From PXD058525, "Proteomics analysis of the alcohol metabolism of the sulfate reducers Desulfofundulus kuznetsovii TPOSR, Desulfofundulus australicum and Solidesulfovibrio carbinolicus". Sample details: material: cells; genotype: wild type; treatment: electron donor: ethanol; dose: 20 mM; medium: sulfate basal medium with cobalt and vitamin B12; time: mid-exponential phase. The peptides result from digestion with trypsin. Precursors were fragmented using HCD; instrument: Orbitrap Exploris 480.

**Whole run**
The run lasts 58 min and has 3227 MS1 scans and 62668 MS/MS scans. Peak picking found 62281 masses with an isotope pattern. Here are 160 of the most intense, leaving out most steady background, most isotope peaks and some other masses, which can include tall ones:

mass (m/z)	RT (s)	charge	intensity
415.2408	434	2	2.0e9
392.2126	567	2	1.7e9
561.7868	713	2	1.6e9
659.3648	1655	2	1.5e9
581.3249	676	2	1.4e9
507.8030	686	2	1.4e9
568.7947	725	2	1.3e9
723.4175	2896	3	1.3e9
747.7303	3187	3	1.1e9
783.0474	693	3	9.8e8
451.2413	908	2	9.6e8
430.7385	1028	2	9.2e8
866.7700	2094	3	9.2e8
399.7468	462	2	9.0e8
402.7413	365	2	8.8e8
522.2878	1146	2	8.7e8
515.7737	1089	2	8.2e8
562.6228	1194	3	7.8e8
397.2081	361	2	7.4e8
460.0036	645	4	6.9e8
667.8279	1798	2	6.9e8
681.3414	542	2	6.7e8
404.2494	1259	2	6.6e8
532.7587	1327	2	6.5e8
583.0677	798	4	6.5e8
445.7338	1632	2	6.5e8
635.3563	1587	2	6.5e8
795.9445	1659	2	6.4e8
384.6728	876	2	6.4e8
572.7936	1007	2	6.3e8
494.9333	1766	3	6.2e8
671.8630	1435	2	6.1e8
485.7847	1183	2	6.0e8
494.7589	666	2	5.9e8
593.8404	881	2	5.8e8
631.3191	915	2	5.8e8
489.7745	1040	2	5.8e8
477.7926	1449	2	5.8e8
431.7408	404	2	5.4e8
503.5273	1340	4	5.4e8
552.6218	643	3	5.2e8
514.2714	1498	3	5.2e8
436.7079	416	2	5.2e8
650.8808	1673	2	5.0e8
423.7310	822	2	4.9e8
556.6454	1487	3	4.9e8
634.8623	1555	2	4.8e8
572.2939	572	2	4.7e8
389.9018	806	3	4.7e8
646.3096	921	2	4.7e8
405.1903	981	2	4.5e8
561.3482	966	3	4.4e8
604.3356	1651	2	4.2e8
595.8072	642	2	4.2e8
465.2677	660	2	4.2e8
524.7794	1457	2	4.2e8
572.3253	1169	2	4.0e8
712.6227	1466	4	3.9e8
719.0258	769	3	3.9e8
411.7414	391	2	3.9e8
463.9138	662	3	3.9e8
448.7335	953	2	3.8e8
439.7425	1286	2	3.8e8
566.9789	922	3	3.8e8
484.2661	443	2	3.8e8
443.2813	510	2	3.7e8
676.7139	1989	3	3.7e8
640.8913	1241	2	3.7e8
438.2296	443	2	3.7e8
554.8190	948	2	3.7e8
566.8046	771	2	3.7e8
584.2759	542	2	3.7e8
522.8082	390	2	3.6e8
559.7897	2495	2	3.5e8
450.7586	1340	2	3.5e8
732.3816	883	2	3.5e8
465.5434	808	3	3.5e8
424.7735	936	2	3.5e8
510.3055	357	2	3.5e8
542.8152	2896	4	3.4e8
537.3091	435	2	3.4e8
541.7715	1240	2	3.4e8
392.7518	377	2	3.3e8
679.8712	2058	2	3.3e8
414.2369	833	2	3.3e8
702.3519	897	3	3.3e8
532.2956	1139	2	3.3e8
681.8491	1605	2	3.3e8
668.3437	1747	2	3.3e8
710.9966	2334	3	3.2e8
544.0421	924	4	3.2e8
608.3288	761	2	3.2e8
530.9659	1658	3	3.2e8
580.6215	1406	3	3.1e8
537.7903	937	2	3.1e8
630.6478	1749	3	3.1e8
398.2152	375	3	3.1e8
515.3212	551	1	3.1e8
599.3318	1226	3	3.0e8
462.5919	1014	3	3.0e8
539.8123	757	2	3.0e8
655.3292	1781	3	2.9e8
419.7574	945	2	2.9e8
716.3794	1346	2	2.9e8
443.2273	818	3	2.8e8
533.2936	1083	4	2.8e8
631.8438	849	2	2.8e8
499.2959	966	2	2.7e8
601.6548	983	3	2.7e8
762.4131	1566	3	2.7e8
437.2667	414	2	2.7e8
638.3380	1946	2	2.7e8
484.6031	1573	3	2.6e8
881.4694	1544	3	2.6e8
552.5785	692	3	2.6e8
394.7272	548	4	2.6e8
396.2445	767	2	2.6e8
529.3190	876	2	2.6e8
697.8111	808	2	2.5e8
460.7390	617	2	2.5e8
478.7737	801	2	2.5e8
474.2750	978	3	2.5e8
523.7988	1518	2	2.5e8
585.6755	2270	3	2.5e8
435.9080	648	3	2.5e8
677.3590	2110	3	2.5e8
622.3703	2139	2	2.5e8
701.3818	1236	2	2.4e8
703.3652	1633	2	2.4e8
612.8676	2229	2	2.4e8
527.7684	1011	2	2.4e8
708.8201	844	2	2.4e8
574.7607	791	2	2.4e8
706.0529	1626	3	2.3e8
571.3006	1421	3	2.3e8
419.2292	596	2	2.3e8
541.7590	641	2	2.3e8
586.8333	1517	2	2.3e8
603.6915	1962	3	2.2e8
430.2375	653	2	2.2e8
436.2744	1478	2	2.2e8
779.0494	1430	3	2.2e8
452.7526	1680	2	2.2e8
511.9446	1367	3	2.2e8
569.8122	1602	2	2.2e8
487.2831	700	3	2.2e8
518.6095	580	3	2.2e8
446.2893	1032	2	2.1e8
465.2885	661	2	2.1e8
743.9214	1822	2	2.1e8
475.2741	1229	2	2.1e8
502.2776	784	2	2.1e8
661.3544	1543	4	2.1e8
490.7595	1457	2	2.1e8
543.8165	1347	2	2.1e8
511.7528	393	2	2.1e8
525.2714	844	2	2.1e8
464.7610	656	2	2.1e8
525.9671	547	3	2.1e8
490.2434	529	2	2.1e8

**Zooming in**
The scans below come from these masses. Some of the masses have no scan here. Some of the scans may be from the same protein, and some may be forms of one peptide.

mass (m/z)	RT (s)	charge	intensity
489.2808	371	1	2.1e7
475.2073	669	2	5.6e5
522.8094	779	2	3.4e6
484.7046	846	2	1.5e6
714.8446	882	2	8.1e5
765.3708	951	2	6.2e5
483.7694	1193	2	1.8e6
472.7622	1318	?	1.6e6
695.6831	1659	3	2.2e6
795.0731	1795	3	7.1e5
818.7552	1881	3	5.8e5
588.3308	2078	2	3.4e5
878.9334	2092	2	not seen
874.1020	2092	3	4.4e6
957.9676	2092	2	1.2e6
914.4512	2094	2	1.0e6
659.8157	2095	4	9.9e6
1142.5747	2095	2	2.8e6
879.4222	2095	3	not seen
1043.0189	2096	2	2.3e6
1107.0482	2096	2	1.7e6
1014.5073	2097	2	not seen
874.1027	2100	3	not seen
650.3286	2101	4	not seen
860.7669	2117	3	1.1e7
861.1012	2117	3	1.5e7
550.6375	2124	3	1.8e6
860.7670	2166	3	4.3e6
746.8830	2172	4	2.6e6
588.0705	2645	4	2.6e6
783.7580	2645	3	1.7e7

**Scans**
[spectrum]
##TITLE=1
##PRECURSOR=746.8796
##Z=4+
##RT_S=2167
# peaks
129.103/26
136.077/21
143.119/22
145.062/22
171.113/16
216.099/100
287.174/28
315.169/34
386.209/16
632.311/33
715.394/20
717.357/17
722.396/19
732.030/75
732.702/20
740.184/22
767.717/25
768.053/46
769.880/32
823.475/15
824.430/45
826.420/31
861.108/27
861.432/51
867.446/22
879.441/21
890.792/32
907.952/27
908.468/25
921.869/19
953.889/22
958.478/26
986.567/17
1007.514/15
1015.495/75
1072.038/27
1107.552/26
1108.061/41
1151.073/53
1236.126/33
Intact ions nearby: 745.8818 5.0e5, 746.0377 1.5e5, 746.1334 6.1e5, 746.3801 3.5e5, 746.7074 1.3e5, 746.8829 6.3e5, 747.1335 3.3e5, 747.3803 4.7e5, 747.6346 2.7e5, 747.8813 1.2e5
Peptide call: SGAVAQGLSAINTYLGKNDADDYVRMVR
How sure: almost certain, 99%
Fragment matches:
136.08 → immonium Y
143.12 → internal AV-CO
145.06 → b(2)
171.11 → internal AV
216.10 → b(3)
287.17 → a(4)
315.17 → b(4)
386.21 → b(5)
767.72 → y(20)^3
768.05 → y(20)^3 M+1
769.88 → y(13)^2
823.48 → y(6)
824.43 → y(22)^3
826.42 → y(14)^2
890.79 → y(24)^3
907.95 → y(15)^2
958.48 → y(16)^2
1015.50 → y(17)^2
1072.04 → y(18)^2
1107.55 → y(19)^2
1108.06 → y(19)^2 M+1
1151.07 → y(20)^2
1236.13 → y(22)^2

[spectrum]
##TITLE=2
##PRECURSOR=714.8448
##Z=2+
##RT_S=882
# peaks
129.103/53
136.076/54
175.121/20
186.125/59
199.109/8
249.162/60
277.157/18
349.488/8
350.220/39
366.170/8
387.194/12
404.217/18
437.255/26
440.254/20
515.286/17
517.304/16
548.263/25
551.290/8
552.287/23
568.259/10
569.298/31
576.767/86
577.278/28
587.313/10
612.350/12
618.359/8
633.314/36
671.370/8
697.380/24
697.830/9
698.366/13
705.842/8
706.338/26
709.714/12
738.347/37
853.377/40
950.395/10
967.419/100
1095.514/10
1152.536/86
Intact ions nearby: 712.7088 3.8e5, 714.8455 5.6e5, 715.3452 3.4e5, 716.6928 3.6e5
Peptide call: YLGKNDADDYVR
How sure: almost certain, 99%
Fragment matches:
136.08 → immonium Y
175.12 → y(1)
186.13 → internal GK
249.16 → a(2)
277.16 → b(2)
437.26 → y(3)
548.26 → y(9)^2
552.29 → y(4)
568.26 → y(10)-NH3^2
576.77 → y(10)^2
633.31 → y(11)^2
705.84 → p-H2O^2
706.34 → p-NH3^2
738.35 → y(6)
853.38 → y(7)
950.40 → y(8)-NH3
967.42 → y(8)
1095.51 → y(9)
1152.54 → y(10)

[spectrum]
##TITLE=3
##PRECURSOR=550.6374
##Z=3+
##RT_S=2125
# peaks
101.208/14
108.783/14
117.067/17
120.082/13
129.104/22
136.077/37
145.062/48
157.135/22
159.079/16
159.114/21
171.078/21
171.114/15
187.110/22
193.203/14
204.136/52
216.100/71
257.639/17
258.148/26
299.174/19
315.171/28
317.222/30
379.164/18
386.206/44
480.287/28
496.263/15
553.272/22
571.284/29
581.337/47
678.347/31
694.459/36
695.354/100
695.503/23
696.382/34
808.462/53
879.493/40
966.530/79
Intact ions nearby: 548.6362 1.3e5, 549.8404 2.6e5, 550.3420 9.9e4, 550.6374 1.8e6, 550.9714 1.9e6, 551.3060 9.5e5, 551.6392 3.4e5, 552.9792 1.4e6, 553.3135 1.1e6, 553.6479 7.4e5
Compared with scan 1, the neutral mass is about 1334.60 Da lighter. Shared peaks include scan 1's b(2), b(3), b(4) and b(5).
Peptide call: SGAVAQGLSAINTYLGK
How sure: almost certain, 99%
Fragment matches:
117.07 → a(2)
129.10 → y(1)-H2O
136.08 → immonium Y
145.06 → b(2)
159.08 → internal SA
159.11 → y(3)^2
171.11 → internal AV
187.11 → y(2)-NH3
204.14 → y(2)
216.10 → b(3)
258.15 → internal GLS
299.17 → internal VAQ
315.17 → b(4)
317.22 → y(3)
379.16 → internal NTY
386.21 → b(5)
480.29 → y(4)
496.26 → b(6)-H2O
553.27 → b(7)-H2O
571.28 → b(7)
581.34 → y(5)
678.35 → y(6)-NH3
808.46 → y(7)
879.49 → y(8)
966.53 → y(9)

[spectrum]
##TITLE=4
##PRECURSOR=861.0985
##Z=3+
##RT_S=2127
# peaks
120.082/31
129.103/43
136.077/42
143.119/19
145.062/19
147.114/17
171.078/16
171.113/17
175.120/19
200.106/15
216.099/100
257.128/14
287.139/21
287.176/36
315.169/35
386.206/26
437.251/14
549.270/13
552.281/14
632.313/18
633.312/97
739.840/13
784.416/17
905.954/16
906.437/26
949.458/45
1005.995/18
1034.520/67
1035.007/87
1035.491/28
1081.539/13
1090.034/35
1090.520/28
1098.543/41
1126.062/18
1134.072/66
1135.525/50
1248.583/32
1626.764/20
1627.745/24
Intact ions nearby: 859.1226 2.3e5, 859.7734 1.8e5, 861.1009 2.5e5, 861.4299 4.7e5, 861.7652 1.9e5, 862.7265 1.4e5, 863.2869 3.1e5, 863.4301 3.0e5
Relative to scan 1, this peptide measures about 403.22 Da lighter. The peaks in common include that scan's b(2), b(3), b(4) and b(5). Moved by the same mass, divided by the ion's charge: scan 1's y(19)^2 to 905.95 (y(16)^2 here), y(20)^2 to 949.46 (y(17)^2 here), y(22)^2 to 1034.52 (y(19)^2 here).
Peptide call: SGAVAQGLSAINTYLGKN[-17.0265]DADDYVR
How sure: more likely than not, 65%
Fragment matches:
136.08 → immonium Y
143.12 → internal AV-CO
145.06 → b(2)
171.11 → internal AV
175.12 → y(1)
200.11 → internal AQ
216.10 → b(3)
257.13 → internal AQG
287.18 → a(4)
315.17 → b(4)
386.21 → b(5)
437.25 → y(3)
552.28 → y(4)
905.95 → y(16)^2
949.46 → y(17)^2
1006.00 → y(18)^2
1034.52 → y(19)^2
1090.03 → y(20)-NH3^2
1098.54 → y(20)^2
1134.07 → y(21)^2
1135.53 → y(10)
1248.58 → y(11)
1626.76 → y(14)

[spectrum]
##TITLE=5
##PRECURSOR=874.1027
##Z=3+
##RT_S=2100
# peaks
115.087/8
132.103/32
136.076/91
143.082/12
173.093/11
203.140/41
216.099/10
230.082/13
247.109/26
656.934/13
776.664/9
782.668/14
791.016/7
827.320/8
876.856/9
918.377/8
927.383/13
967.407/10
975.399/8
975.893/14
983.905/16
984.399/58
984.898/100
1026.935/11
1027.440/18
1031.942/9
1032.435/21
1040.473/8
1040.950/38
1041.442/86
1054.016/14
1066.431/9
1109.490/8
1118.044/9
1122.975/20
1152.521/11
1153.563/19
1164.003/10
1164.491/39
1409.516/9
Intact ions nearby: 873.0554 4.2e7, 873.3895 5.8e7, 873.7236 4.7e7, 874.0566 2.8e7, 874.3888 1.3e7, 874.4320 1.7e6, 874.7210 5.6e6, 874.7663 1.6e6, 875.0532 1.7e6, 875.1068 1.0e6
Peptide call: unidentified

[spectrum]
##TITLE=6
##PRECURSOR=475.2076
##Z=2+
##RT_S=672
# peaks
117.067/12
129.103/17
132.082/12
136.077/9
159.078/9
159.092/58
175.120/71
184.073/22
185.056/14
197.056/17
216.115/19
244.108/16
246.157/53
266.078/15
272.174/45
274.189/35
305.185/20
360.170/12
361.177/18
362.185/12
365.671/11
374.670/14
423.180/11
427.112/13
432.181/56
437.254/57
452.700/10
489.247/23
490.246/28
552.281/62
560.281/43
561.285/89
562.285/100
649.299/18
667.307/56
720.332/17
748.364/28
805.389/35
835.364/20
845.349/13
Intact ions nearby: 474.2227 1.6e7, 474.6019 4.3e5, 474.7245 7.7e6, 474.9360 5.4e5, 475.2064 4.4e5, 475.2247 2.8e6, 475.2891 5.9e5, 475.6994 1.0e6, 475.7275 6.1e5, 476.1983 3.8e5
Compared with scan 2, this peptide measures about 479.27 Da lighter. Shared peaks include scan 2's y(1), y(3) and y(4).
Peptide call: NDAD[-18.0106]DYVR
How sure: about even, 55%
Runners-up: ND[-18.0106]ADDYVR - less likely, 25%
Fragment matches (top candidate):
136.08 → immonium Y
175.12 → y(1)
274.19 → y(2)
437.25 → y(3)
552.28 → y(4)
649.30 → y(5)
720.33 → y(6)
835.36 → y(7)

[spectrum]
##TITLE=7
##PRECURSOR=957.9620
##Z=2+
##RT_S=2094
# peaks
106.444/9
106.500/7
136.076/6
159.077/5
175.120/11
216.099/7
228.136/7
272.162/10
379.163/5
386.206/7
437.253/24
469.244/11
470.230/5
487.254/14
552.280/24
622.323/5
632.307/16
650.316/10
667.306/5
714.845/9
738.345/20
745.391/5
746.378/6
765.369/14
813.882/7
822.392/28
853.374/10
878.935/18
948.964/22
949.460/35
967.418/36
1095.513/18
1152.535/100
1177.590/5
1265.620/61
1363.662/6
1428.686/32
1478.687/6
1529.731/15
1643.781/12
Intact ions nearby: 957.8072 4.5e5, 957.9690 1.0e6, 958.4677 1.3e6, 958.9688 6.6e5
Compared with scan 2, this peptide measures about 486.23 Da heavier. The peaks in common include that scan's y(1), y(3), y(4), y(6), y(7), y(8), y(9) and y(10).
Peptide call: SAINTYLGKNDADDYVR
How sure: highly likely, 90%
Fragment matches:
136.08 → immonium Y
159.08 → b(2)
175.12 → y(1)
216.10 → internal NT
228.14 → internal IN
272.16 → b(3)
379.16 → internal NTY
386.21 → b(4)
437.25 → y(3)
469.24 → b(5)-H2O
470.23 → b(5)-NH3
487.25 → b(5)
552.28 → y(4)
622.32 → a(6)
632.31 → b(6)-H2O
650.32 → b(6)
667.31 → y(5)
714.85 → y(12)^2
738.35 → y(6)
745.39 → b(7)-H2O
746.38 → b(7)-NH3
765.37 → y(13)^2
813.88 → y(14)-NH3^2
822.39 → y(14)^2
853.37 → y(7)
878.94 → y(15)^2
948.96 → p-H2O^2
949.46 → p-NH3^2
967.42 → y(8)
1095.51 → y(9)
1152.54 → y(10)
1177.59 → b(11)
1265.62 → y(11)
1363.66 → b(13)
1428.69 → y(12)
1478.69 → b(14)
1529.73 → y(13)
1643.78 → y(14)

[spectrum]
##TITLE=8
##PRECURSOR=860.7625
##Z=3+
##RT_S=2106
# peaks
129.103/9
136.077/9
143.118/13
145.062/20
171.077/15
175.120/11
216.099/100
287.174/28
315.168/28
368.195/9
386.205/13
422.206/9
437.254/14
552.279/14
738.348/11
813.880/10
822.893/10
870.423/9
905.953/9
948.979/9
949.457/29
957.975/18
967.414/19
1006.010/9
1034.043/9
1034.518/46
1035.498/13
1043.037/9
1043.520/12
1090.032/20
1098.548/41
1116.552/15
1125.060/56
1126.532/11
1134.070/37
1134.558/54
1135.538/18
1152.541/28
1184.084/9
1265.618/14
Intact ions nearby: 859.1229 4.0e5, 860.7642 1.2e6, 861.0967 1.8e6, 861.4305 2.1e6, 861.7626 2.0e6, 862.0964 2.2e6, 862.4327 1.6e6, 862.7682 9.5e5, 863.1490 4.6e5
Peptide call: no reliable match

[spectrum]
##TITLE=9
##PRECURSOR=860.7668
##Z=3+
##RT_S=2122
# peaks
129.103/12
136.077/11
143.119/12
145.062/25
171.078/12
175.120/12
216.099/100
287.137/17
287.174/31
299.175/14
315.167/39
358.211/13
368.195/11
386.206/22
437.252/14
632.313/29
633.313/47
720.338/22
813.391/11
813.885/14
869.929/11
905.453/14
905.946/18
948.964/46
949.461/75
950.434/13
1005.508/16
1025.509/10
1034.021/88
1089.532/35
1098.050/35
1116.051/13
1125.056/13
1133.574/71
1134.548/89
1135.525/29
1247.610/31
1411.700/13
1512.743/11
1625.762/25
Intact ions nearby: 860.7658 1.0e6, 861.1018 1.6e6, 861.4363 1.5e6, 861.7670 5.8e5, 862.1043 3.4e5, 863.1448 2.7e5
Peptide call: SGAVAQGLSAINTYLGKNDAD[-18.0106]DYVR
How sure: about even, 45%
Runners-up: SGAVAQGLSAINTYLGKNDADD[-18.0106]YVR - about even, 45%
Fragment matches (top candidate):
136.08 → immonium Y
145.06 → b(2)
175.12 → y(1)
216.10 → b(3)
287.17 → a(4)
299.18 → internal VAQ
315.17 → b(4)
358.21 → a(5)
368.20 → b(5)-H2O
386.21 → b(5)
437.25 → y(3)
720.34 → y(6)
813.39 → y(14)^2
869.93 → y(15)^2
905.45 → y(16)^2
948.96 → y(17)^2
949.46 → y(17)^2 M+1
1005.51 → y(18)^2
1025.51 → y(19)-NH3^2
1034.02 → y(19)^2
1089.53 → y(20)-NH3^2
1098.05 → y(20)^2
1125.06 → y(21)-NH3^2
1133.57 → y(21)^2
1247.61 → y(11)
1625.76 → y(14)

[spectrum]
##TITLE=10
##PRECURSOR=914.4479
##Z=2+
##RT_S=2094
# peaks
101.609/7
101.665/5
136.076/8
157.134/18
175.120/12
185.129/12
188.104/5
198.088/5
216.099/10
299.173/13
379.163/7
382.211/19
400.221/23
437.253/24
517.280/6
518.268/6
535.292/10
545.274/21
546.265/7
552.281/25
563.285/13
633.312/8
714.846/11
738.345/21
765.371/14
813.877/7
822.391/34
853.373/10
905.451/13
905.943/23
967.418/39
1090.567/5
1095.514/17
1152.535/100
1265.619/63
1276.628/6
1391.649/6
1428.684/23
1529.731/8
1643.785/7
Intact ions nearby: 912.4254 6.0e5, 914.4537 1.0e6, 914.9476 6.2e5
Compared with scan 7, the neutral mass is about 87.03 Da lighter. The two peak together, so the shorter may have broken off the longer in the ion source. Recurring here: scan 7's y(10), y(11), y(12), y(12)^2, y(13), y(13)^2, y(14) and y(14)^2. Shifted by that mass: that scan's b(3) to 185.13 (b(2) here), b(4) to 299.17 (b(3) here), b(5) to 400.22 (b(4) here), b(6) to 563.29 (b(5) here), b(11) to 1090.57 (b(10) here).
Peptide call: AINTYLGKNDADDYVR
How sure: highly likely, 90%
Fragment matches:
136.08 → immonium Y
157.13 → a(2)
175.12 → y(1)
185.13 → b(2)
188.10 → internal NT-CO
198.09 → internal NT-H2O
216.10 → internal NT
299.17 → b(3)
379.16 → internal NTY
382.21 → b(4)-H2O
400.22 → b(4)
437.25 → y(3)
535.29 → a(5)
545.27 → b(5)-H2O
552.28 → y(4)
563.29 → b(5)
633.31 → y(11)^2
714.85 → y(12)^2
738.35 → y(6)
765.37 → y(13)^2
813.88 → y(14)-NH3^2
822.39 → y(14)^2
853.37 → y(7)
905.45 → p-H2O^2
905.94 → p-NH3^2
967.42 → y(8)
1090.57 → b(10)
1095.51 → y(9)
1152.54 → y(10)
1265.62 → y(11)
1276.63 → b(12)
1391.65 → b(13)
1428.68 → y(12)
1529.73 → y(13)
1643.79 → y(14)

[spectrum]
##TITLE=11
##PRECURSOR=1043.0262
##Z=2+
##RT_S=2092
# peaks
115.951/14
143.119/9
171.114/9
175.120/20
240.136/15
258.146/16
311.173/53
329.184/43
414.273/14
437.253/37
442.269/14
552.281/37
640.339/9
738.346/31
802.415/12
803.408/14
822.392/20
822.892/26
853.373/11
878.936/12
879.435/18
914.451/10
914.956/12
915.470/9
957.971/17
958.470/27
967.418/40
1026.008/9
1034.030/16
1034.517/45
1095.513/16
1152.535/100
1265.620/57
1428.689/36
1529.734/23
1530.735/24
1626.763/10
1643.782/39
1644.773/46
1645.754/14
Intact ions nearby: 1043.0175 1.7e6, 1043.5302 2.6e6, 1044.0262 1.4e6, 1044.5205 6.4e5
Against scan 7, the neutral mass is about 170.13 Da heavier. Recurring here: that scan's y(9), y(10), y(11), y(12), y(13), y(14), y(14)^2 and y(15)^2.
Peptide call: GLSAINTYLGKNDADDYVR
How sure: almost certain, 99%
Fragment matches:
143.12 → a(2)
171.11 → b(2)
175.12 → y(1)
240.14 → b(3)-H2O
258.15 → b(3)
311.17 → b(4)-H2O
329.18 → b(4)
414.27 → a(5)
437.25 → y(3)
442.27 → b(5)
552.28 → y(4)
640.34 → b(7)-NH3
738.35 → y(6)
802.42 → b(8)-H2O
822.39 → y(14)^2
822.89 → y(14)^2 M+1
853.37 → y(7)
878.94 → y(15)^2
879.44 → y(15)^2 M+1
914.45 → y(16)^2
914.96 → y(16)^2 M+1
957.97 → y(17)^2
958.47 → y(17)^2 M+1
967.42 → y(8)
1034.52 → p-NH3^2
1095.51 → y(9)
1152.54 → y(10)
1265.62 → y(11)
1428.69 → y(12)
1529.73 → y(13)
1530.74 → y(13) M+1
1626.76 → y(14)-NH3
1643.78 → y(14)
1644.77 → y(14) M+1

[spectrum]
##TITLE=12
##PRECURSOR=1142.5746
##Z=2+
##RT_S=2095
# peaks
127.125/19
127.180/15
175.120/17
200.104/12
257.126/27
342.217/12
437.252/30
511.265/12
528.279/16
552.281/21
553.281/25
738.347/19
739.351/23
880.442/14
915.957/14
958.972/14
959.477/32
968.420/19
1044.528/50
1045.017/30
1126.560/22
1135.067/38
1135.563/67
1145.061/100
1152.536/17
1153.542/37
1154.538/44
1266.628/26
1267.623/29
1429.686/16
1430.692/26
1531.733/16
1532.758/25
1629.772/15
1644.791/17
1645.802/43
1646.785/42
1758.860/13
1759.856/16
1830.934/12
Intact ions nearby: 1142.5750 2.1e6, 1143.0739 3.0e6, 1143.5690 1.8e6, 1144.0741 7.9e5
Relative to scan 11, the neutral mass is about 199.10 Da heavier. The two peak together, so the shorter may have broken off the longer in the ion source. Recurring here: scan 11's y(1), y(3), y(4), y(6) and y(10). Shifted by that mass: that scan's b(4) to 528.28 (b(6) here).
Peptide call: AQGLSAINTYLGKNDADDYVR
How sure: highly likely, 90%
Fragment matches:
175.12 → y(1)
200.10 → b(2)
257.13 → b(3)
437.25 → y(3)
528.28 → b(6)
552.28 → y(4)
738.35 → y(6)
1152.54 → y(10)

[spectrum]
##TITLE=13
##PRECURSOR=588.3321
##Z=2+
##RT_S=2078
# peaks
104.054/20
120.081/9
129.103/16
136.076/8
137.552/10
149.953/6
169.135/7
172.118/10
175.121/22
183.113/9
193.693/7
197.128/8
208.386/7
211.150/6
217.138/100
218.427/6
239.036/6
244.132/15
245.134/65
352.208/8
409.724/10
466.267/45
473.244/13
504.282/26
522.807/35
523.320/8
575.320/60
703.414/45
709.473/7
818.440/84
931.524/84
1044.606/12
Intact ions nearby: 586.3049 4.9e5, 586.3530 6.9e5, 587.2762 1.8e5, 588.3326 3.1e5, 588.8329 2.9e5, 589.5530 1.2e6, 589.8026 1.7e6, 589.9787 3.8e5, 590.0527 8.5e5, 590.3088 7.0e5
Peptide call: MLLDKASLER
How sure: almost certain, 99%
Fragment matches:
104.05 → immonium M
175.12 → y(1)
217.14 → a(2)
244.13 → internal DK
245.13 → b(2)
352.21 → y(6)^2
409.72 → y(7)^2
466.27 → y(8)^2
473.24 → b(4)
504.28 → y(4)
522.81 → y(9)^2
575.32 → y(5)
703.41 → y(6)
818.44 → y(7)
931.52 → y(8)
1044.61 → y(9)

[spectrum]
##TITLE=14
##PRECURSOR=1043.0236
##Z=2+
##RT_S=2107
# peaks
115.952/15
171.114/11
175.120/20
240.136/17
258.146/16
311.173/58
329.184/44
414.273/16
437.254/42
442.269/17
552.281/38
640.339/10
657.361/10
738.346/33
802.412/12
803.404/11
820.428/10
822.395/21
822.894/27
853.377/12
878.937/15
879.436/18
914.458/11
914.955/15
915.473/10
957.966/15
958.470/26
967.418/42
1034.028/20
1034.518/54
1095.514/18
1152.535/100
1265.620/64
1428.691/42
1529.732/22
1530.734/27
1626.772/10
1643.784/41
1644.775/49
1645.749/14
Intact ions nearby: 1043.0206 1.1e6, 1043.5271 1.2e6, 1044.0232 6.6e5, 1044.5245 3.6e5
Same precursor as scan 11 and at about the same time. Shared peaks include scan 11's y(11), y(12), y(13), y(14), y(14)^2, y(15)^2, y(16)^2 and y(17)^2.
Peptide call: GLSAINTYLGKNDADDYVR
How sure: almost certain, 99%
Fragment matches:
171.11 → b(2)
175.12 → y(1)
240.14 → b(3)-H2O
258.15 → b(3)
311.17 → b(4)-H2O
329.18 → b(4)
414.27 → a(5)
437.25 → y(3)
442.27 → b(5)
552.28 → y(4)
640.34 → b(7)-NH3
657.36 → b(7)
738.35 → y(6)
802.41 → b(8)-H2O
803.40 → b(8)-NH3
820.43 → b(8)
822.40 → y(14)^2
822.89 → y(14)^2 M+1
853.38 → y(7)
878.94 → y(15)^2
879.44 → y(15)^2 M+1
914.46 → y(16)^2
914.96 → y(16)^2 M+1
957.97 → y(17)^2
958.47 → y(17)^2 M+1
967.42 → y(8)
1034.52 → p-NH3^2
1095.51 → y(9)
1152.54 → y(10)
1265.62 → y(11)
1428.69 → y(12)
1529.73 → y(13)
1530.73 → y(13) M+1
1643.78 → y(14)
1644.78 → y(14) M+1

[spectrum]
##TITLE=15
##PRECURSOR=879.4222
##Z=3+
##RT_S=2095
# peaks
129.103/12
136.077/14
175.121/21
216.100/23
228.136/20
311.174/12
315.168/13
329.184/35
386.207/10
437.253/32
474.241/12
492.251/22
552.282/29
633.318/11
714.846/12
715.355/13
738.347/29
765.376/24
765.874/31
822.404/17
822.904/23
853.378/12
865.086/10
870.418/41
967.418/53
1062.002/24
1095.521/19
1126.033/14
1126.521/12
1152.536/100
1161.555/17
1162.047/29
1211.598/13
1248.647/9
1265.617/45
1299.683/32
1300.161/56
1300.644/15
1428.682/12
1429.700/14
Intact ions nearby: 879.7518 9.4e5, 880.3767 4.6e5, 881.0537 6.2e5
Peptide call: unknown

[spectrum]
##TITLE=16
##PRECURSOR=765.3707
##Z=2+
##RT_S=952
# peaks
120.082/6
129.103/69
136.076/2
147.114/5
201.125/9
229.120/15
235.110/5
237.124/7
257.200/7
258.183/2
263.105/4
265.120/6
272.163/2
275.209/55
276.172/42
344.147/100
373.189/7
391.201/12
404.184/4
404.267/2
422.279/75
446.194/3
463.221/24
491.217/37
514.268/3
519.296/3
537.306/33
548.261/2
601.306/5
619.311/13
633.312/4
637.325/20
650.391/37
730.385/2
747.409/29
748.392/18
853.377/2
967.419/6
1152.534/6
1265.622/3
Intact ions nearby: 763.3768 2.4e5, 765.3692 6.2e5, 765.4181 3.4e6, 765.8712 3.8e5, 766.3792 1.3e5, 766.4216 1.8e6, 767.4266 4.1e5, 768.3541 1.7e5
Against scan 2, the neutral mass is about 101.05 Da heavier. Shared peaks include scan 2's y(7), y(8), y(9)^2, y(10) and y(11)^2.
Peptide call: TYLGKNDADDYVR
How sure: more likely than not, 80%
Fragment matches:
136.08 → immonium Y
237.12 → a(2)
265.12 → b(2)
548.26 → y(9)^2
633.31 → y(11)^2
853.38 → y(7)
967.42 → y(8)
1152.53 → y(10)
1265.62 → y(11)

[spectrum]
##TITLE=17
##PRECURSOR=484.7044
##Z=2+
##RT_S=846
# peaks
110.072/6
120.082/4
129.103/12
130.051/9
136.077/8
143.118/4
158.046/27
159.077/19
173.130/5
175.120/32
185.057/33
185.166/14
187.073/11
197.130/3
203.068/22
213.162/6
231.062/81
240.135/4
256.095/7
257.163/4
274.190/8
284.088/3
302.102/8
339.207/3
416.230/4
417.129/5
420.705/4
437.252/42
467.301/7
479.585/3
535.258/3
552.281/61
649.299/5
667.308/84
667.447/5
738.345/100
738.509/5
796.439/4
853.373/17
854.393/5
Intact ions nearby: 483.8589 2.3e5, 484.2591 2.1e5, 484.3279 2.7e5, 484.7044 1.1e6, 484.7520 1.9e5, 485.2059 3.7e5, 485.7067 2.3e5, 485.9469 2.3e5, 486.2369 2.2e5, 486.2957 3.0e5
Against scan 2, the neutral mass is about 460.28 Da lighter. Shared peaks include scan 2's y(1), y(3), y(4), y(6) and y(7).
Peptide call: N[+0.9840]DADDYVR
How sure: almost certain, 99%
Fragment matches:
136.08 → immonium Y
159.08 → internal DA-CO
175.12 → y(1)
187.07 → internal DA
203.07 → a(2)
231.06 → b(2)
257.16 → y(2)-NH3
274.19 → y(2)
284.09 → b(3)-H2O
302.10 → b(3)
417.13 → b(4)
437.25 → y(3)
535.26 → y(4)-NH3
552.28 → y(4)
649.30 → y(5)-H2O
667.31 → y(5)
738.35 → y(6)
853.37 → y(7)

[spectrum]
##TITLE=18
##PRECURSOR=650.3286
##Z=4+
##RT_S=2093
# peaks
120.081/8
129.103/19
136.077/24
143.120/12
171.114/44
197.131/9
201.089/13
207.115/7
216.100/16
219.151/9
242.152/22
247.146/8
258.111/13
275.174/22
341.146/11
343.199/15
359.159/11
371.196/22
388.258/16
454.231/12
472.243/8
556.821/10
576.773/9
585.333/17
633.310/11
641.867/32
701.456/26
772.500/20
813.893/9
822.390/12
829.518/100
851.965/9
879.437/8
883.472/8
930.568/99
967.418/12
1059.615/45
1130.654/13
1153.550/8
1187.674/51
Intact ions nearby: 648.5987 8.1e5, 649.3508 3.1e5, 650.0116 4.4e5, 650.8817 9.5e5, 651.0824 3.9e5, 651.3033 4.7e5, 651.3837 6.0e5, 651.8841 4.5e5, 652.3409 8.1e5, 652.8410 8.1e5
Against scan 1, the neutral mass is about 386.20 Da lighter. Recurring here: scan 1's b(3). Moved by the same mass, divided by the ion's charge: scan 1's y(13)^2 to 576.77 (y(10)^2 here), y(14)^2 to 633.31 (y(11)^2 here), y(17)^2 to 822.39 (y(14)^2 here).
Peptide call: SGAVAQGLSAINTYLGKNDADDYVR
How sure: about even, 60%
Fragment matches:
136.08 → immonium Y
216.10 → b(3)
576.77 → y(10)^2
633.31 → y(11)^2
822.39 → y(14)^2
967.42 → y(8)
Further peaks fit a co-eluting peptide: IGAETGASILLGAK [z=2] - b(2) 171.11, b(3) 242.15, y(3) 275.17, b(4) 371.20, y(4) 388.26, b(5) 472.24, y(7) 701.46, y(8) 772.50, y(9) 829.52, y(10) 930.57, y(11) 1059.62, y(12) 1130.65, y(13) 1187.67

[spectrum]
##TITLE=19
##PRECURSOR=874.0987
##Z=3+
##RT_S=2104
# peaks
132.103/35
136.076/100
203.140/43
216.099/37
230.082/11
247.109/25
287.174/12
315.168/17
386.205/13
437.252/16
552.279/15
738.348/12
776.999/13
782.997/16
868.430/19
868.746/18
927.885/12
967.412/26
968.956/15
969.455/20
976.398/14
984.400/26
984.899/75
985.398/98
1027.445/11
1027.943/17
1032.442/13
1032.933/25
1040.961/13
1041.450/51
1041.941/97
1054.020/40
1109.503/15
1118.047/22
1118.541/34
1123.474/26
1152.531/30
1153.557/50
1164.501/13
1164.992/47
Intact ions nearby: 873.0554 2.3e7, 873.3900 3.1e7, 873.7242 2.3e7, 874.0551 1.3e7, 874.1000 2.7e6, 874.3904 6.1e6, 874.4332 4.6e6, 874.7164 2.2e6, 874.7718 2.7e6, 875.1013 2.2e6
Peptide call: unidentified

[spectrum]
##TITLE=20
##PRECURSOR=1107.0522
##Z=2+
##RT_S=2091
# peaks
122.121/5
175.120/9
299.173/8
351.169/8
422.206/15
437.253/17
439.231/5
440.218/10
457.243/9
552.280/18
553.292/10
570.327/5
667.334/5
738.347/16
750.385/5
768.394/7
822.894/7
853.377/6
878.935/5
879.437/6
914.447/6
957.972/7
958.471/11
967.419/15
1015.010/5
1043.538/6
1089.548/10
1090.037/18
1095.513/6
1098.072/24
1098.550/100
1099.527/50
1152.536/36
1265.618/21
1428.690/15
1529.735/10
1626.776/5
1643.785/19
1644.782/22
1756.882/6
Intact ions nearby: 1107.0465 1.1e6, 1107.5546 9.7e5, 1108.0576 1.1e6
Against scan 12, the neutral mass is about 71.04 Da lighter. The two peak together, so the shorter may have broken off the longer in the ion source. The peaks in common include scan 12's y(1), y(3), y(4), y(6) and y(10). Shifted by that mass: that scan's b(6) to 457.24 (b(5) here).
Peptide call: QGLSAINTYLGKNDADDYVR
How sure: almost certain, 99%
Fragment matches:
175.12 → y(1)
299.17 → b(3)
437.25 → y(3)
439.23 → b(5)-H2O
440.22 → b(5)-NH3
457.24 → b(5)
552.28 → y(4)
570.33 → b(6)
738.35 → y(6)
768.39 → b(8)-NH3
822.89 → b(16)-NH3^2
853.38 → y(7)
878.94 → y(15)^2
879.44 → y(15)^2 M+1
914.45 → y(16)^2
957.97 → y(17)^2
958.47 → y(17)^2 M+1
967.42 → y(8)
1095.51 → y(9)
1098.55 → p-NH3^2
1152.54 → y(10)
1265.62 → y(11)
1428.69 → y(12)
1529.74 → y(13)
1643.79 → y(14)
1644.78 → b(16)-NH3

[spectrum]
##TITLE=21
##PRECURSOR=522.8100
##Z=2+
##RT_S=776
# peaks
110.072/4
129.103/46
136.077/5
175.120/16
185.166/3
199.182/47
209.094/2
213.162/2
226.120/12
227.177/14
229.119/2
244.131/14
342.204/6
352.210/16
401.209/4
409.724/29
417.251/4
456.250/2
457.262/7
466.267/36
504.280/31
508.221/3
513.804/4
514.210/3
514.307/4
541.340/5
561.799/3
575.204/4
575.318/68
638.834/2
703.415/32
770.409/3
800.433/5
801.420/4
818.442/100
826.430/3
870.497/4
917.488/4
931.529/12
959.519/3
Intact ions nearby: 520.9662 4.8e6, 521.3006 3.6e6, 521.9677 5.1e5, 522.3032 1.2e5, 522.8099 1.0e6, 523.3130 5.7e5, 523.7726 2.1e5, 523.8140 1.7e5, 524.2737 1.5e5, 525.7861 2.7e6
Compared with scan 13, this peptide measures about 131.04 Da lighter. Shared peaks include that scan's y(4), y(5), y(6), y(6)^2, y(7), y(7)^2, y(8) and y(8)^2. Shifted by that mass: that scan's b(4) to 342.20 (b(3) here).
Peptide call: LLDKASLER
How sure: almost certain, 99%
Fragment matches:
175.12 → y(1)
199.18 → a(2)
227.18 → b(2)
229.12 → internal LD
244.13 → y(4)-NH3^2
342.20 → b(3)
352.21 → y(6)^2
401.21 → y(7)-NH3^2
409.72 → y(7)^2
417.25 → y(3)
457.26 → y(8)-H2O^2
466.27 → y(8)^2
504.28 → y(4)
513.80 → p-H2O^2
514.31 → p-H2O^2 M+1
541.34 → b(5)
575.32 → y(5)
703.42 → y(6)
800.43 → y(7)-H2O
801.42 → y(7)-NH3
818.44 → y(7)
870.50 → b(8)
931.53 → y(8)

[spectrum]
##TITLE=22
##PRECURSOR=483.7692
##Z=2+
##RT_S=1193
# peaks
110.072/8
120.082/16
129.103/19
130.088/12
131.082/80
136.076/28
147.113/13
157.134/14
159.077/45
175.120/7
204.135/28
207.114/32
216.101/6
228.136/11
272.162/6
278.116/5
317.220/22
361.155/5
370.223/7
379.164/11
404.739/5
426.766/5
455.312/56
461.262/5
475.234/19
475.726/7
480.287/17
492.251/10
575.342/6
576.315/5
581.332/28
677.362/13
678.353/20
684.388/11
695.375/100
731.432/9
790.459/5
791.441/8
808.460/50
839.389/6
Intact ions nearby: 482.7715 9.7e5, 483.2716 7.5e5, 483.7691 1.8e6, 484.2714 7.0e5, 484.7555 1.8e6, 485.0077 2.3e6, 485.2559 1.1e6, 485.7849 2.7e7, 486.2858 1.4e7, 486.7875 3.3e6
Against scan 3, this peptide measures about 683.37 Da lighter. The peaks in common include that scan's y(2), y(3), y(4), y(5) and y(7).
Peptide call: SAINTYLGK
How sure: almost certain, 99%
Fragment matches:
129.10 → y(1)-H2O
130.09 → y(1)-NH3
131.08 → a(2)
136.08 → immonium Y
147.11 → y(1)
159.08 → b(2)
204.14 → y(2)
216.10 → internal NT
228.14 → internal IN
272.16 → b(3)
317.22 → y(3)
361.16 → internal NTY-H2O
379.16 → internal NTY
480.29 → y(4)
492.25 → internal INTY
581.33 → y(5)
677.36 → y(6)-H2O
678.35 → y(6)-NH3
695.38 → y(6)
791.44 → y(7)-NH3
808.46 → y(7)

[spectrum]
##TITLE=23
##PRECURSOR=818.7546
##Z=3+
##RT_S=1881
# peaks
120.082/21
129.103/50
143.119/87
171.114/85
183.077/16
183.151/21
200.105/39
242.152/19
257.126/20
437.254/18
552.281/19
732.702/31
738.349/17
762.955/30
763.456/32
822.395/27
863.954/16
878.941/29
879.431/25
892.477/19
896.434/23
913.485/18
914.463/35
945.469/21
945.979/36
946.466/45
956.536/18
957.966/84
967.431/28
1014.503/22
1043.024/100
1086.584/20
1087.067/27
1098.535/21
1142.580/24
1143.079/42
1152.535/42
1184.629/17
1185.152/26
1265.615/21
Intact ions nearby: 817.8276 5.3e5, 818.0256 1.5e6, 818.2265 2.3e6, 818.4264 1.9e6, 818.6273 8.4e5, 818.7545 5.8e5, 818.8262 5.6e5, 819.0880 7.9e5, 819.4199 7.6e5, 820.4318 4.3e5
Against scan 12, this peptide measures about 170.11 Da heavier. Shared peaks include scan 12's y(3), y(4), y(6) and y(10).
Peptide call: AVAQGLSAINTYLGKNDADDYVR
How sure: almost certain, 99%
Fragment matches:
143.12 → a(2)
171.11 → b(2)
200.11 → internal AQ
242.15 → b(3)
257.13 → internal AQG
437.25 → y(3)
552.28 → y(4)
738.35 → y(6)
822.40 → y(14)^2
878.94 → y(15)^2
914.46 → y(16)^2
957.97 → y(17)^2
967.43 → y(8)
1014.50 → y(18)^2
1043.02 → y(19)^2
1098.54 → y(20)-NH3^2
1142.58 → y(21)^2
1143.08 → y(21)^2 M+1
1152.54 → y(10)
1265.62 → y(11)

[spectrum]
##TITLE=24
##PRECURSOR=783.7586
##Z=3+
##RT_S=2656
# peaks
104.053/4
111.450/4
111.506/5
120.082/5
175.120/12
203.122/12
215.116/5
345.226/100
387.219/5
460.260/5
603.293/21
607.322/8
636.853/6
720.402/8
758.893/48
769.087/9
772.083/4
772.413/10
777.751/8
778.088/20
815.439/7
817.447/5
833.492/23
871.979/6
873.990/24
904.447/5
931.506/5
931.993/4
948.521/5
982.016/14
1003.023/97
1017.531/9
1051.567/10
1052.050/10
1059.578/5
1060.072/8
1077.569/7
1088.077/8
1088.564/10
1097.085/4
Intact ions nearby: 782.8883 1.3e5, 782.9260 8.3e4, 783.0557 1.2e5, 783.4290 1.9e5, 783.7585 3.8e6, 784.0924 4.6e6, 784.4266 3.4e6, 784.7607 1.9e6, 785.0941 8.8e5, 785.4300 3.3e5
Peptide call: MVRTDLMGLVREDLIFDLGR
How sure: almost certain, 99%
Fragment matches:
104.05 → immonium M
120.08 → immonium F
175.12 → y(1)
203.12 → a(2)
215.12 → y(2)-NH3
345.23 → y(3)
387.22 → b(3)
460.26 → y(4)
603.29 → b(5)
607.32 → y(5)
636.85 → b(11)^2
720.40 → y(6)
758.89 → b(13)^2
777.75 → p-H2O^3
778.09 → p-NH3^3
815.44 → b(14)^2
817.45 → y(14)^2
833.49 → y(7)
871.98 → b(15)^2
873.99 → y(15)^2
904.45 → b(8)
931.51 → y(16)^2
948.52 → y(8)
982.02 → y(17)^2
1003.02 → b(17)^2
1017.53 → b(9)
1051.57 → y(18)-NH3^2
1059.58 → b(18)^2
1060.07 → y(18)^2
1077.57 → y(9)
1088.08 → b(19)^2

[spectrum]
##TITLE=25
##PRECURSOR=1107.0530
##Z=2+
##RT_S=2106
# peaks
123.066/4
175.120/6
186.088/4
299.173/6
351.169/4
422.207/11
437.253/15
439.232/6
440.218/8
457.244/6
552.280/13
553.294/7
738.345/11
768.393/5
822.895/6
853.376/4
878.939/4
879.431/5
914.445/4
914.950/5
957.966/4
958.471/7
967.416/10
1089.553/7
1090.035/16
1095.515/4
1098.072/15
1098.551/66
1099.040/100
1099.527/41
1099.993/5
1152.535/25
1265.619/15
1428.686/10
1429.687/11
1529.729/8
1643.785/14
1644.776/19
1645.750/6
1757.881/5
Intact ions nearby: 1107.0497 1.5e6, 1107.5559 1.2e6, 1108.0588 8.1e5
Same precursor as scan 20 and at about the same time. Recurring here: that scan's y(10), y(11), y(12), y(13), y(14), y(15)^2, y(16)^2 and y(17)^2.
Peptide call: QGLSAINTYLGKNDADDYVR
How sure: almost certain, 99%
Fragment matches:
175.12 → y(1)
186.09 → b(2)
299.17 → b(3)
437.25 → y(3)
439.23 → b(5)-H2O
440.22 → b(5)-NH3
457.24 → b(5)
552.28 → y(4)
738.35 → y(6)
768.39 → b(8)-NH3
822.90 → b(16)-NH3^2
853.38 → y(7)
878.94 → y(15)^2
914.45 → y(16)^2
914.95 → y(16)^2 M+1
957.97 → y(17)^2
958.47 → y(17)^2 M+1
967.42 → y(8)
1095.52 → y(9)
1152.54 → y(10)
1265.62 → y(11)
1428.69 → y(12)
1429.69 → y(12) M+1
1529.73 → y(13)
1643.79 → y(14)
1644.78 → y(14) M+1

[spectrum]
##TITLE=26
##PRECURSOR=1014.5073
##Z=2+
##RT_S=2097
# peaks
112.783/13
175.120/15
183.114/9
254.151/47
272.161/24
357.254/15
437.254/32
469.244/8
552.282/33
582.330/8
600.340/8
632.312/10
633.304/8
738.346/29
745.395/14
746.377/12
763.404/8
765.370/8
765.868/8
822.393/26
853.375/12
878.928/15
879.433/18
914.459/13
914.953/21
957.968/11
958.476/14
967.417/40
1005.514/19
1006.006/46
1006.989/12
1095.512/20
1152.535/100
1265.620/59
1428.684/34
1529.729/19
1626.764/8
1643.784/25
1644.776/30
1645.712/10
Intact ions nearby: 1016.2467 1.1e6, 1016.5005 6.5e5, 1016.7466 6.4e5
Against scan 14, this peptide measures about 57.03 Da lighter. Shared peaks include that scan's y(11), y(12), y(13), y(14), y(14)^2, y(15)^2, y(16)^2 and y(17)^2. Moved by the same mass: scan 14's b(7) to 600.34 (b(6) here), b(8) to 763.40 (b(7) here).
Peptide call: LSAINTYLGKNDADDYVR
How sure: almost certain, 99%
Fragment matches:
175.12 → y(1)
183.11 → b(2)-H2O
254.15 → b(3)-H2O
272.16 → b(3)
437.25 → y(3)
552.28 → y(4)
582.33 → b(6)-H2O
600.34 → b(6)
738.35 → y(6)
745.40 → b(7)-H2O
746.38 → b(7)-NH3
763.40 → b(7)
765.37 → y(13)^2
765.87 → y(13)^2 M+1
822.39 → y(14)^2
853.38 → y(7)
878.93 → y(15)^2
879.43 → y(15)^2 M+1
914.46 → y(16)^2
914.95 → y(16)^2 M+1
957.97 → y(17)^2
958.48 → y(17)^2 M+1
967.42 → y(8)
1005.51 → p-H2O^2
1006.01 → p-NH3^2
1095.51 → y(9)
1152.54 → y(10)
1265.62 → y(11)
1428.68 → y(12)
1529.73 → y(13)
1643.78 → y(14)
1644.78 → y(14) M+1

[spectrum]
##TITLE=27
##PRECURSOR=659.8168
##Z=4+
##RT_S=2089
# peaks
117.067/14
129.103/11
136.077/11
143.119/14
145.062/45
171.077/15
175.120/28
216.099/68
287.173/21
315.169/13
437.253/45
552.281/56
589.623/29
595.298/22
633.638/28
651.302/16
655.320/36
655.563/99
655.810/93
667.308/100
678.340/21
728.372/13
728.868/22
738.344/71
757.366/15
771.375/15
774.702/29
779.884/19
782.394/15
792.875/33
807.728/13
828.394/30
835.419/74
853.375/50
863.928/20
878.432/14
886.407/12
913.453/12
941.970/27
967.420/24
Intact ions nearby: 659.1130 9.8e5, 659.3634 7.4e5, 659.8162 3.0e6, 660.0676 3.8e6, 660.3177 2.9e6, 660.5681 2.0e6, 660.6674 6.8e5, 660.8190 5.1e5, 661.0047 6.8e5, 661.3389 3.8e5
Peptide call: no peptide assigned

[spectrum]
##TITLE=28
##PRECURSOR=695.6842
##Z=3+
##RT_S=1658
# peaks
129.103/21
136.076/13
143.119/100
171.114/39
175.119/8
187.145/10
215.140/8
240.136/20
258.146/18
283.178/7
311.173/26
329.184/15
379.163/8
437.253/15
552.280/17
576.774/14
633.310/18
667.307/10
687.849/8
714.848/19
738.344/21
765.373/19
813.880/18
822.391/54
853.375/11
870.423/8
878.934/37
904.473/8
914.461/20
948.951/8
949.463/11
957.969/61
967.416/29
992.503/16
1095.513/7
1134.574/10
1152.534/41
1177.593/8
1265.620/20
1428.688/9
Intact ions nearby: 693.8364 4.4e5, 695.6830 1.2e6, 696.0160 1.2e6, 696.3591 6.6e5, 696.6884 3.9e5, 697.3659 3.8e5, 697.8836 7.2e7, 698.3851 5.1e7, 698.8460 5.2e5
Same neutral mass as scan 14, at another charge, but 7 min earlier. The peaks in common include that scan's y(9), y(10), y(11), y(12), y(14)^2, y(15)^2, y(16)^2 and y(17)^2.
Peptide call: GLSAINTYLGKNDADDYVR
How sure: almost certain, 99%
Fragment matches:
136.08 → immonium Y
143.12 → a(2)
171.11 → b(2)
175.12 → y(1)
240.14 → b(3)-H2O
258.15 → b(3)
311.17 → b(4)-H2O
329.18 → b(4)
379.16 → internal NTY
437.25 → y(3)
552.28 → y(4)
576.77 → y(10)^2
633.31 → y(11)^2
667.31 → y(5)
714.85 → y(12)^2
738.34 → y(6)
765.37 → y(13)^2
813.88 → y(14)-NH3^2
822.39 → y(14)^2
853.38 → y(7)
870.42 → y(15)-NH3^2
878.93 → y(15)^2
914.46 → y(16)^2
949.46 → y(17)-NH3^2
957.97 → y(17)^2
967.42 → y(8)
1095.51 → y(9)
1152.53 → y(10)
1265.62 → y(11)
1428.69 → y(12)

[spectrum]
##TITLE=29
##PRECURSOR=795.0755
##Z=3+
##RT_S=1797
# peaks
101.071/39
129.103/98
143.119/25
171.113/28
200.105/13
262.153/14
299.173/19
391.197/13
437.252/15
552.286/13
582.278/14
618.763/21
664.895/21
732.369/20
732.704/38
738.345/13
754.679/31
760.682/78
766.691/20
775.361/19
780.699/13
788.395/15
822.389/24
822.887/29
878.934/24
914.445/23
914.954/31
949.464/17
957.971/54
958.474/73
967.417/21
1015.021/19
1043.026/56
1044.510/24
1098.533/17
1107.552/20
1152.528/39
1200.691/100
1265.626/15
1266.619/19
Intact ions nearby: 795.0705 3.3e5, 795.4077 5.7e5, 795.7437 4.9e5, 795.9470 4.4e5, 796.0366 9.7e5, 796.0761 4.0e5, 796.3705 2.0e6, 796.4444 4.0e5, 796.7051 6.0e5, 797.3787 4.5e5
Against scan 23, the neutral mass is about 71.04 Da lighter. Recurring here: that scan's y(8), y(10), y(11), y(14)^2, y(15)^2, y(16)^2, y(17)^2 and y(19)^2. Shifted by that mass: that scan's b(3) to 171.11 (b(2) here).
Peptide call: VAQGLSAINTYLGKNDADDYVR
How sure: almost certain, 99%
Fragment matches:
101.07 → immonium Q
143.12 → a(2)
171.11 → b(2)
299.17 → b(3)
437.25 → y(3)
552.29 → y(4)
738.35 → y(6)
822.39 → y(14)^2
822.89 → y(14)^2 M+1
878.93 → y(15)^2
914.45 → y(16)^2
914.95 → y(16)^2 M+1
949.46 → y(17)-NH3^2
957.97 → y(17)^2
958.47 → y(17)^2 M+1
967.42 → y(8)
1043.03 → y(19)^2
1098.53 → y(20)-NH3^2
1152.53 → y(10)
1265.63 → y(11)
1266.62 → y(11) M+1

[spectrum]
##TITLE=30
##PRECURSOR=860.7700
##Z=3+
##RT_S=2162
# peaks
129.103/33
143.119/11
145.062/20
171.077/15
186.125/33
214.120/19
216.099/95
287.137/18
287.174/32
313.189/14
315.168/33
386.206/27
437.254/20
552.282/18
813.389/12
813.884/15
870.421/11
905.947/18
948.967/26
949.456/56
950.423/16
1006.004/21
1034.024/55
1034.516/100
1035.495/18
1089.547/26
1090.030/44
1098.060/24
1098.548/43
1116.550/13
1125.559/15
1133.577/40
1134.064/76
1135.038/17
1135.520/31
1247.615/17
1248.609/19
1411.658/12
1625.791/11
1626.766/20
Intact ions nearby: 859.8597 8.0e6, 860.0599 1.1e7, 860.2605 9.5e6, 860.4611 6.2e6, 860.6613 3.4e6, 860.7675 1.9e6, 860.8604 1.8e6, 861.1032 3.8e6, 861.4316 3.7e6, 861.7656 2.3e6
Peptide call: SGAVAQGLSAINTYLGKND[-18.0106]ADDYVR
How sure: less likely, 15%
Runners-up: SGAVAQGLSAINTYLGKNDAD[-18.0106]DYVR - less likely, 15%; SGAVAQGLSAINT[-18.0106]YLGKNDADDYVR - less likely, 5%
Fragment matches (top candidate):
145.06 → b(2)
216.10 → b(3)
287.17 → a(4)
315.17 → b(4)
386.21 → b(5)
437.25 → y(3)
552.28 → y(4)
813.39 → y(14)^2
813.88 → y(14)^2 M+1
948.97 → y(17)^2
1006.00 → b(21)-H2O^2
1034.02 → y(19)^2
1034.52 → y(19)^2 M+1
1089.55 → y(20)-NH3^2
1098.06 → y(20)^2
1133.58 → y(21)^2
1247.62 → y(11)
1248.61 → y(11) M+1
1625.79 → y(14)

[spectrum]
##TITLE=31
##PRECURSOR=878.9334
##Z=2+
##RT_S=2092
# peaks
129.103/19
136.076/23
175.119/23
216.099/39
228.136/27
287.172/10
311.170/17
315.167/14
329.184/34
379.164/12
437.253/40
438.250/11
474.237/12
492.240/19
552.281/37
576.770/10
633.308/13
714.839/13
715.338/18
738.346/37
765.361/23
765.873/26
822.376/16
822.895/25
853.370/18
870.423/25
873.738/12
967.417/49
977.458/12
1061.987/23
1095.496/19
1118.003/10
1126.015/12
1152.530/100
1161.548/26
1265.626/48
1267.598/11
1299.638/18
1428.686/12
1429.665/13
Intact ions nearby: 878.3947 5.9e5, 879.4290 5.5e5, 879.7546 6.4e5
Relative to scan 10, this peptide measures about 71.03 Da lighter. Shared peaks include that scan's y(9), y(10), y(11), y(11)^2, y(12), y(12)^2, y(13)^2 and y(14)^2. Shifted by that mass: that scan's b(4) to 329.18 (b(3) here).
Peptide call: INTYLGKNDADDYVR
How sure: almost certain, 99%
Fragment matches:
136.08 → immonium Y
175.12 → y(1)
216.10 → internal NT
228.14 → b(2)
311.17 → b(3)-H2O
329.18 → b(3)
379.16 → internal NTY
437.25 → y(3)
474.24 → b(4)-H2O
492.24 → b(4)
552.28 → y(4)
576.77 → y(10)^2
633.31 → y(11)^2
714.84 → y(12)^2
715.34 → y(12)^2 M+1
738.35 → y(6)
765.36 → y(13)^2
822.38 → y(14)^2
853.37 → y(7)
870.42 → p-NH3^2
967.42 → y(8)
1095.50 → y(9)
1152.53 → y(10)
1265.63 → y(11)
1428.69 → y(12)

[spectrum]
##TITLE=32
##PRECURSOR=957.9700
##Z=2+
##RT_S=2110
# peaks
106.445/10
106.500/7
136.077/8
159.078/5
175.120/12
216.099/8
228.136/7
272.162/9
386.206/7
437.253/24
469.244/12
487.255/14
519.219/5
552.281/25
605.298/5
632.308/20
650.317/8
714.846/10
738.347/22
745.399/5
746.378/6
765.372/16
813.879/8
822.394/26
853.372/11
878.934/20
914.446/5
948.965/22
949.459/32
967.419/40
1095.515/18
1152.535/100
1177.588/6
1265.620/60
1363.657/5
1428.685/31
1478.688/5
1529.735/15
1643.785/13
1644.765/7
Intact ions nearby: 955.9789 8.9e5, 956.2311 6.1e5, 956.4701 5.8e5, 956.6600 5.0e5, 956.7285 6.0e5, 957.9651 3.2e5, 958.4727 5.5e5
The same precursor as scan 7 and at about the same time. Shared peaks include that scan's y(11), y(12), y(12)^2, y(13), y(13)^2, y(14), y(14)^2 and y(15)^2.
Peptide call: SAINTYLGKNDADDYVR
How sure: almost certain, 99%
Fragment matches:
136.08 → immonium Y
159.08 → b(2)
175.12 → y(1)
216.10 → internal NT
228.14 → internal IN
272.16 → b(3)
386.21 → b(4)
437.25 → y(3)
469.24 → b(5)-H2O
487.26 → b(5)
552.28 → y(4)
632.31 → b(6)-H2O
650.32 → b(6)
714.85 → y(12)^2
738.35 → y(6)
745.40 → b(7)-H2O
746.38 → b(7)-NH3
765.37 → y(13)^2
813.88 → y(14)-NH3^2
822.39 → y(14)^2
853.37 → y(7)
878.93 → y(15)^2
914.45 → y(16)^2
948.97 → p-H2O^2
949.46 → p-NH3^2
967.42 → y(8)
1095.52 → y(9)
1152.54 → y(10)
1177.59 → b(11)
1265.62 → y(11)
1363.66 → b(13)
1428.69 → y(12)
1478.69 → b(14)
1529.74 → y(13)
1643.79 → y(14)

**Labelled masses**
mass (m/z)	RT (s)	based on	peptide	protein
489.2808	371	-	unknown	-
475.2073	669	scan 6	NDAD[-18.0106]DYVR (uncertain)	aprA, if the peptide is right
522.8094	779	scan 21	LLDKASLER	aprA
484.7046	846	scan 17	N[+0.9840]DADDYVR	aprA
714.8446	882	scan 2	YLGKNDADDYVR	aprA
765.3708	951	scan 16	TYLGKNDADDYVR (uncertain)	aprA, if the peptide is right
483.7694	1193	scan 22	SAINTYLGK	aprA
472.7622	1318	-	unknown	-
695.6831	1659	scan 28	GLSAINTYLGKNDADDYVR	aprA
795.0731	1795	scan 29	VAQGLSAINTYLGKNDADDYVR	aprA
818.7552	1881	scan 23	AVAQGLSAINTYLGKNDADDYVR	aprA
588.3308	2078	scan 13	MLLDKASLER	aprA
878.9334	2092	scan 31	INTYLGKNDADDYVR	aprA
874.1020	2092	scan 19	unknown	-
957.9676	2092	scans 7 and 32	SAINTYLGKNDADDYVR	aprA
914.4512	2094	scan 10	AINTYLGKNDADDYVR	aprA
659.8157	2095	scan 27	unknown	-
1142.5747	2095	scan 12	AQGLSAINTYLGKNDADDYVR	aprA
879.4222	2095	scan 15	unknown	-
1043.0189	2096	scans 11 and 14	GLSAINTYLGKNDADDYVR	aprA
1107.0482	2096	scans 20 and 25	QGLSAINTYLGKNDADDYVR	aprA
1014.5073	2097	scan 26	LSAINTYLGKNDADDYVR	aprA
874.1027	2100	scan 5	unknown	-
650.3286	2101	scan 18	SGAVAQGLSAINTYLGKNDADDYVR (uncertain)	aprA, if the peptide is right
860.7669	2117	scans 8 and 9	SGAVAQGLSAINTYLGKNDAD[-18.0106]DYVR (site uncertain)	aprA
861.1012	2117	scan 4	SGAVAQGLSAINTYLGKN[-17.0265]DADDYVR (uncertain)	aprA, if the peptide is right
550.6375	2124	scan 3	SGAVAQGLSAINTYLGK	aprA
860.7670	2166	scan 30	SGAVAQGLSAINTYLGKND[-18.0106]ADDYVR (only a guess)	aprA, if the peptide is right
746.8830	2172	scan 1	SGAVAQGLSAINTYLGKNDADDYVRMVR	aprA
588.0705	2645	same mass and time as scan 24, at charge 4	MVRTDLMGLVREDLIFDLGR	aprA
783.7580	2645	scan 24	MVRTDLMGLVREDLIFDLGR	aprA

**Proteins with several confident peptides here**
- Scans 1, 2, 3, 7, 9, 10, 11, 12, 13, 14, 17, 20, 21, 22, 23, 24, 25, 26, 28, 29, 31 and 32: 18 peptides of Adenylyl-sulfate reductase subunit alpha (aprA, A0A4P6HRV0, Solidesulfovibrio carbinolicus). These scans cover residues 57-111 of its 666 residues. Scans 4, 6, 16, 18 and 30 may belong here too.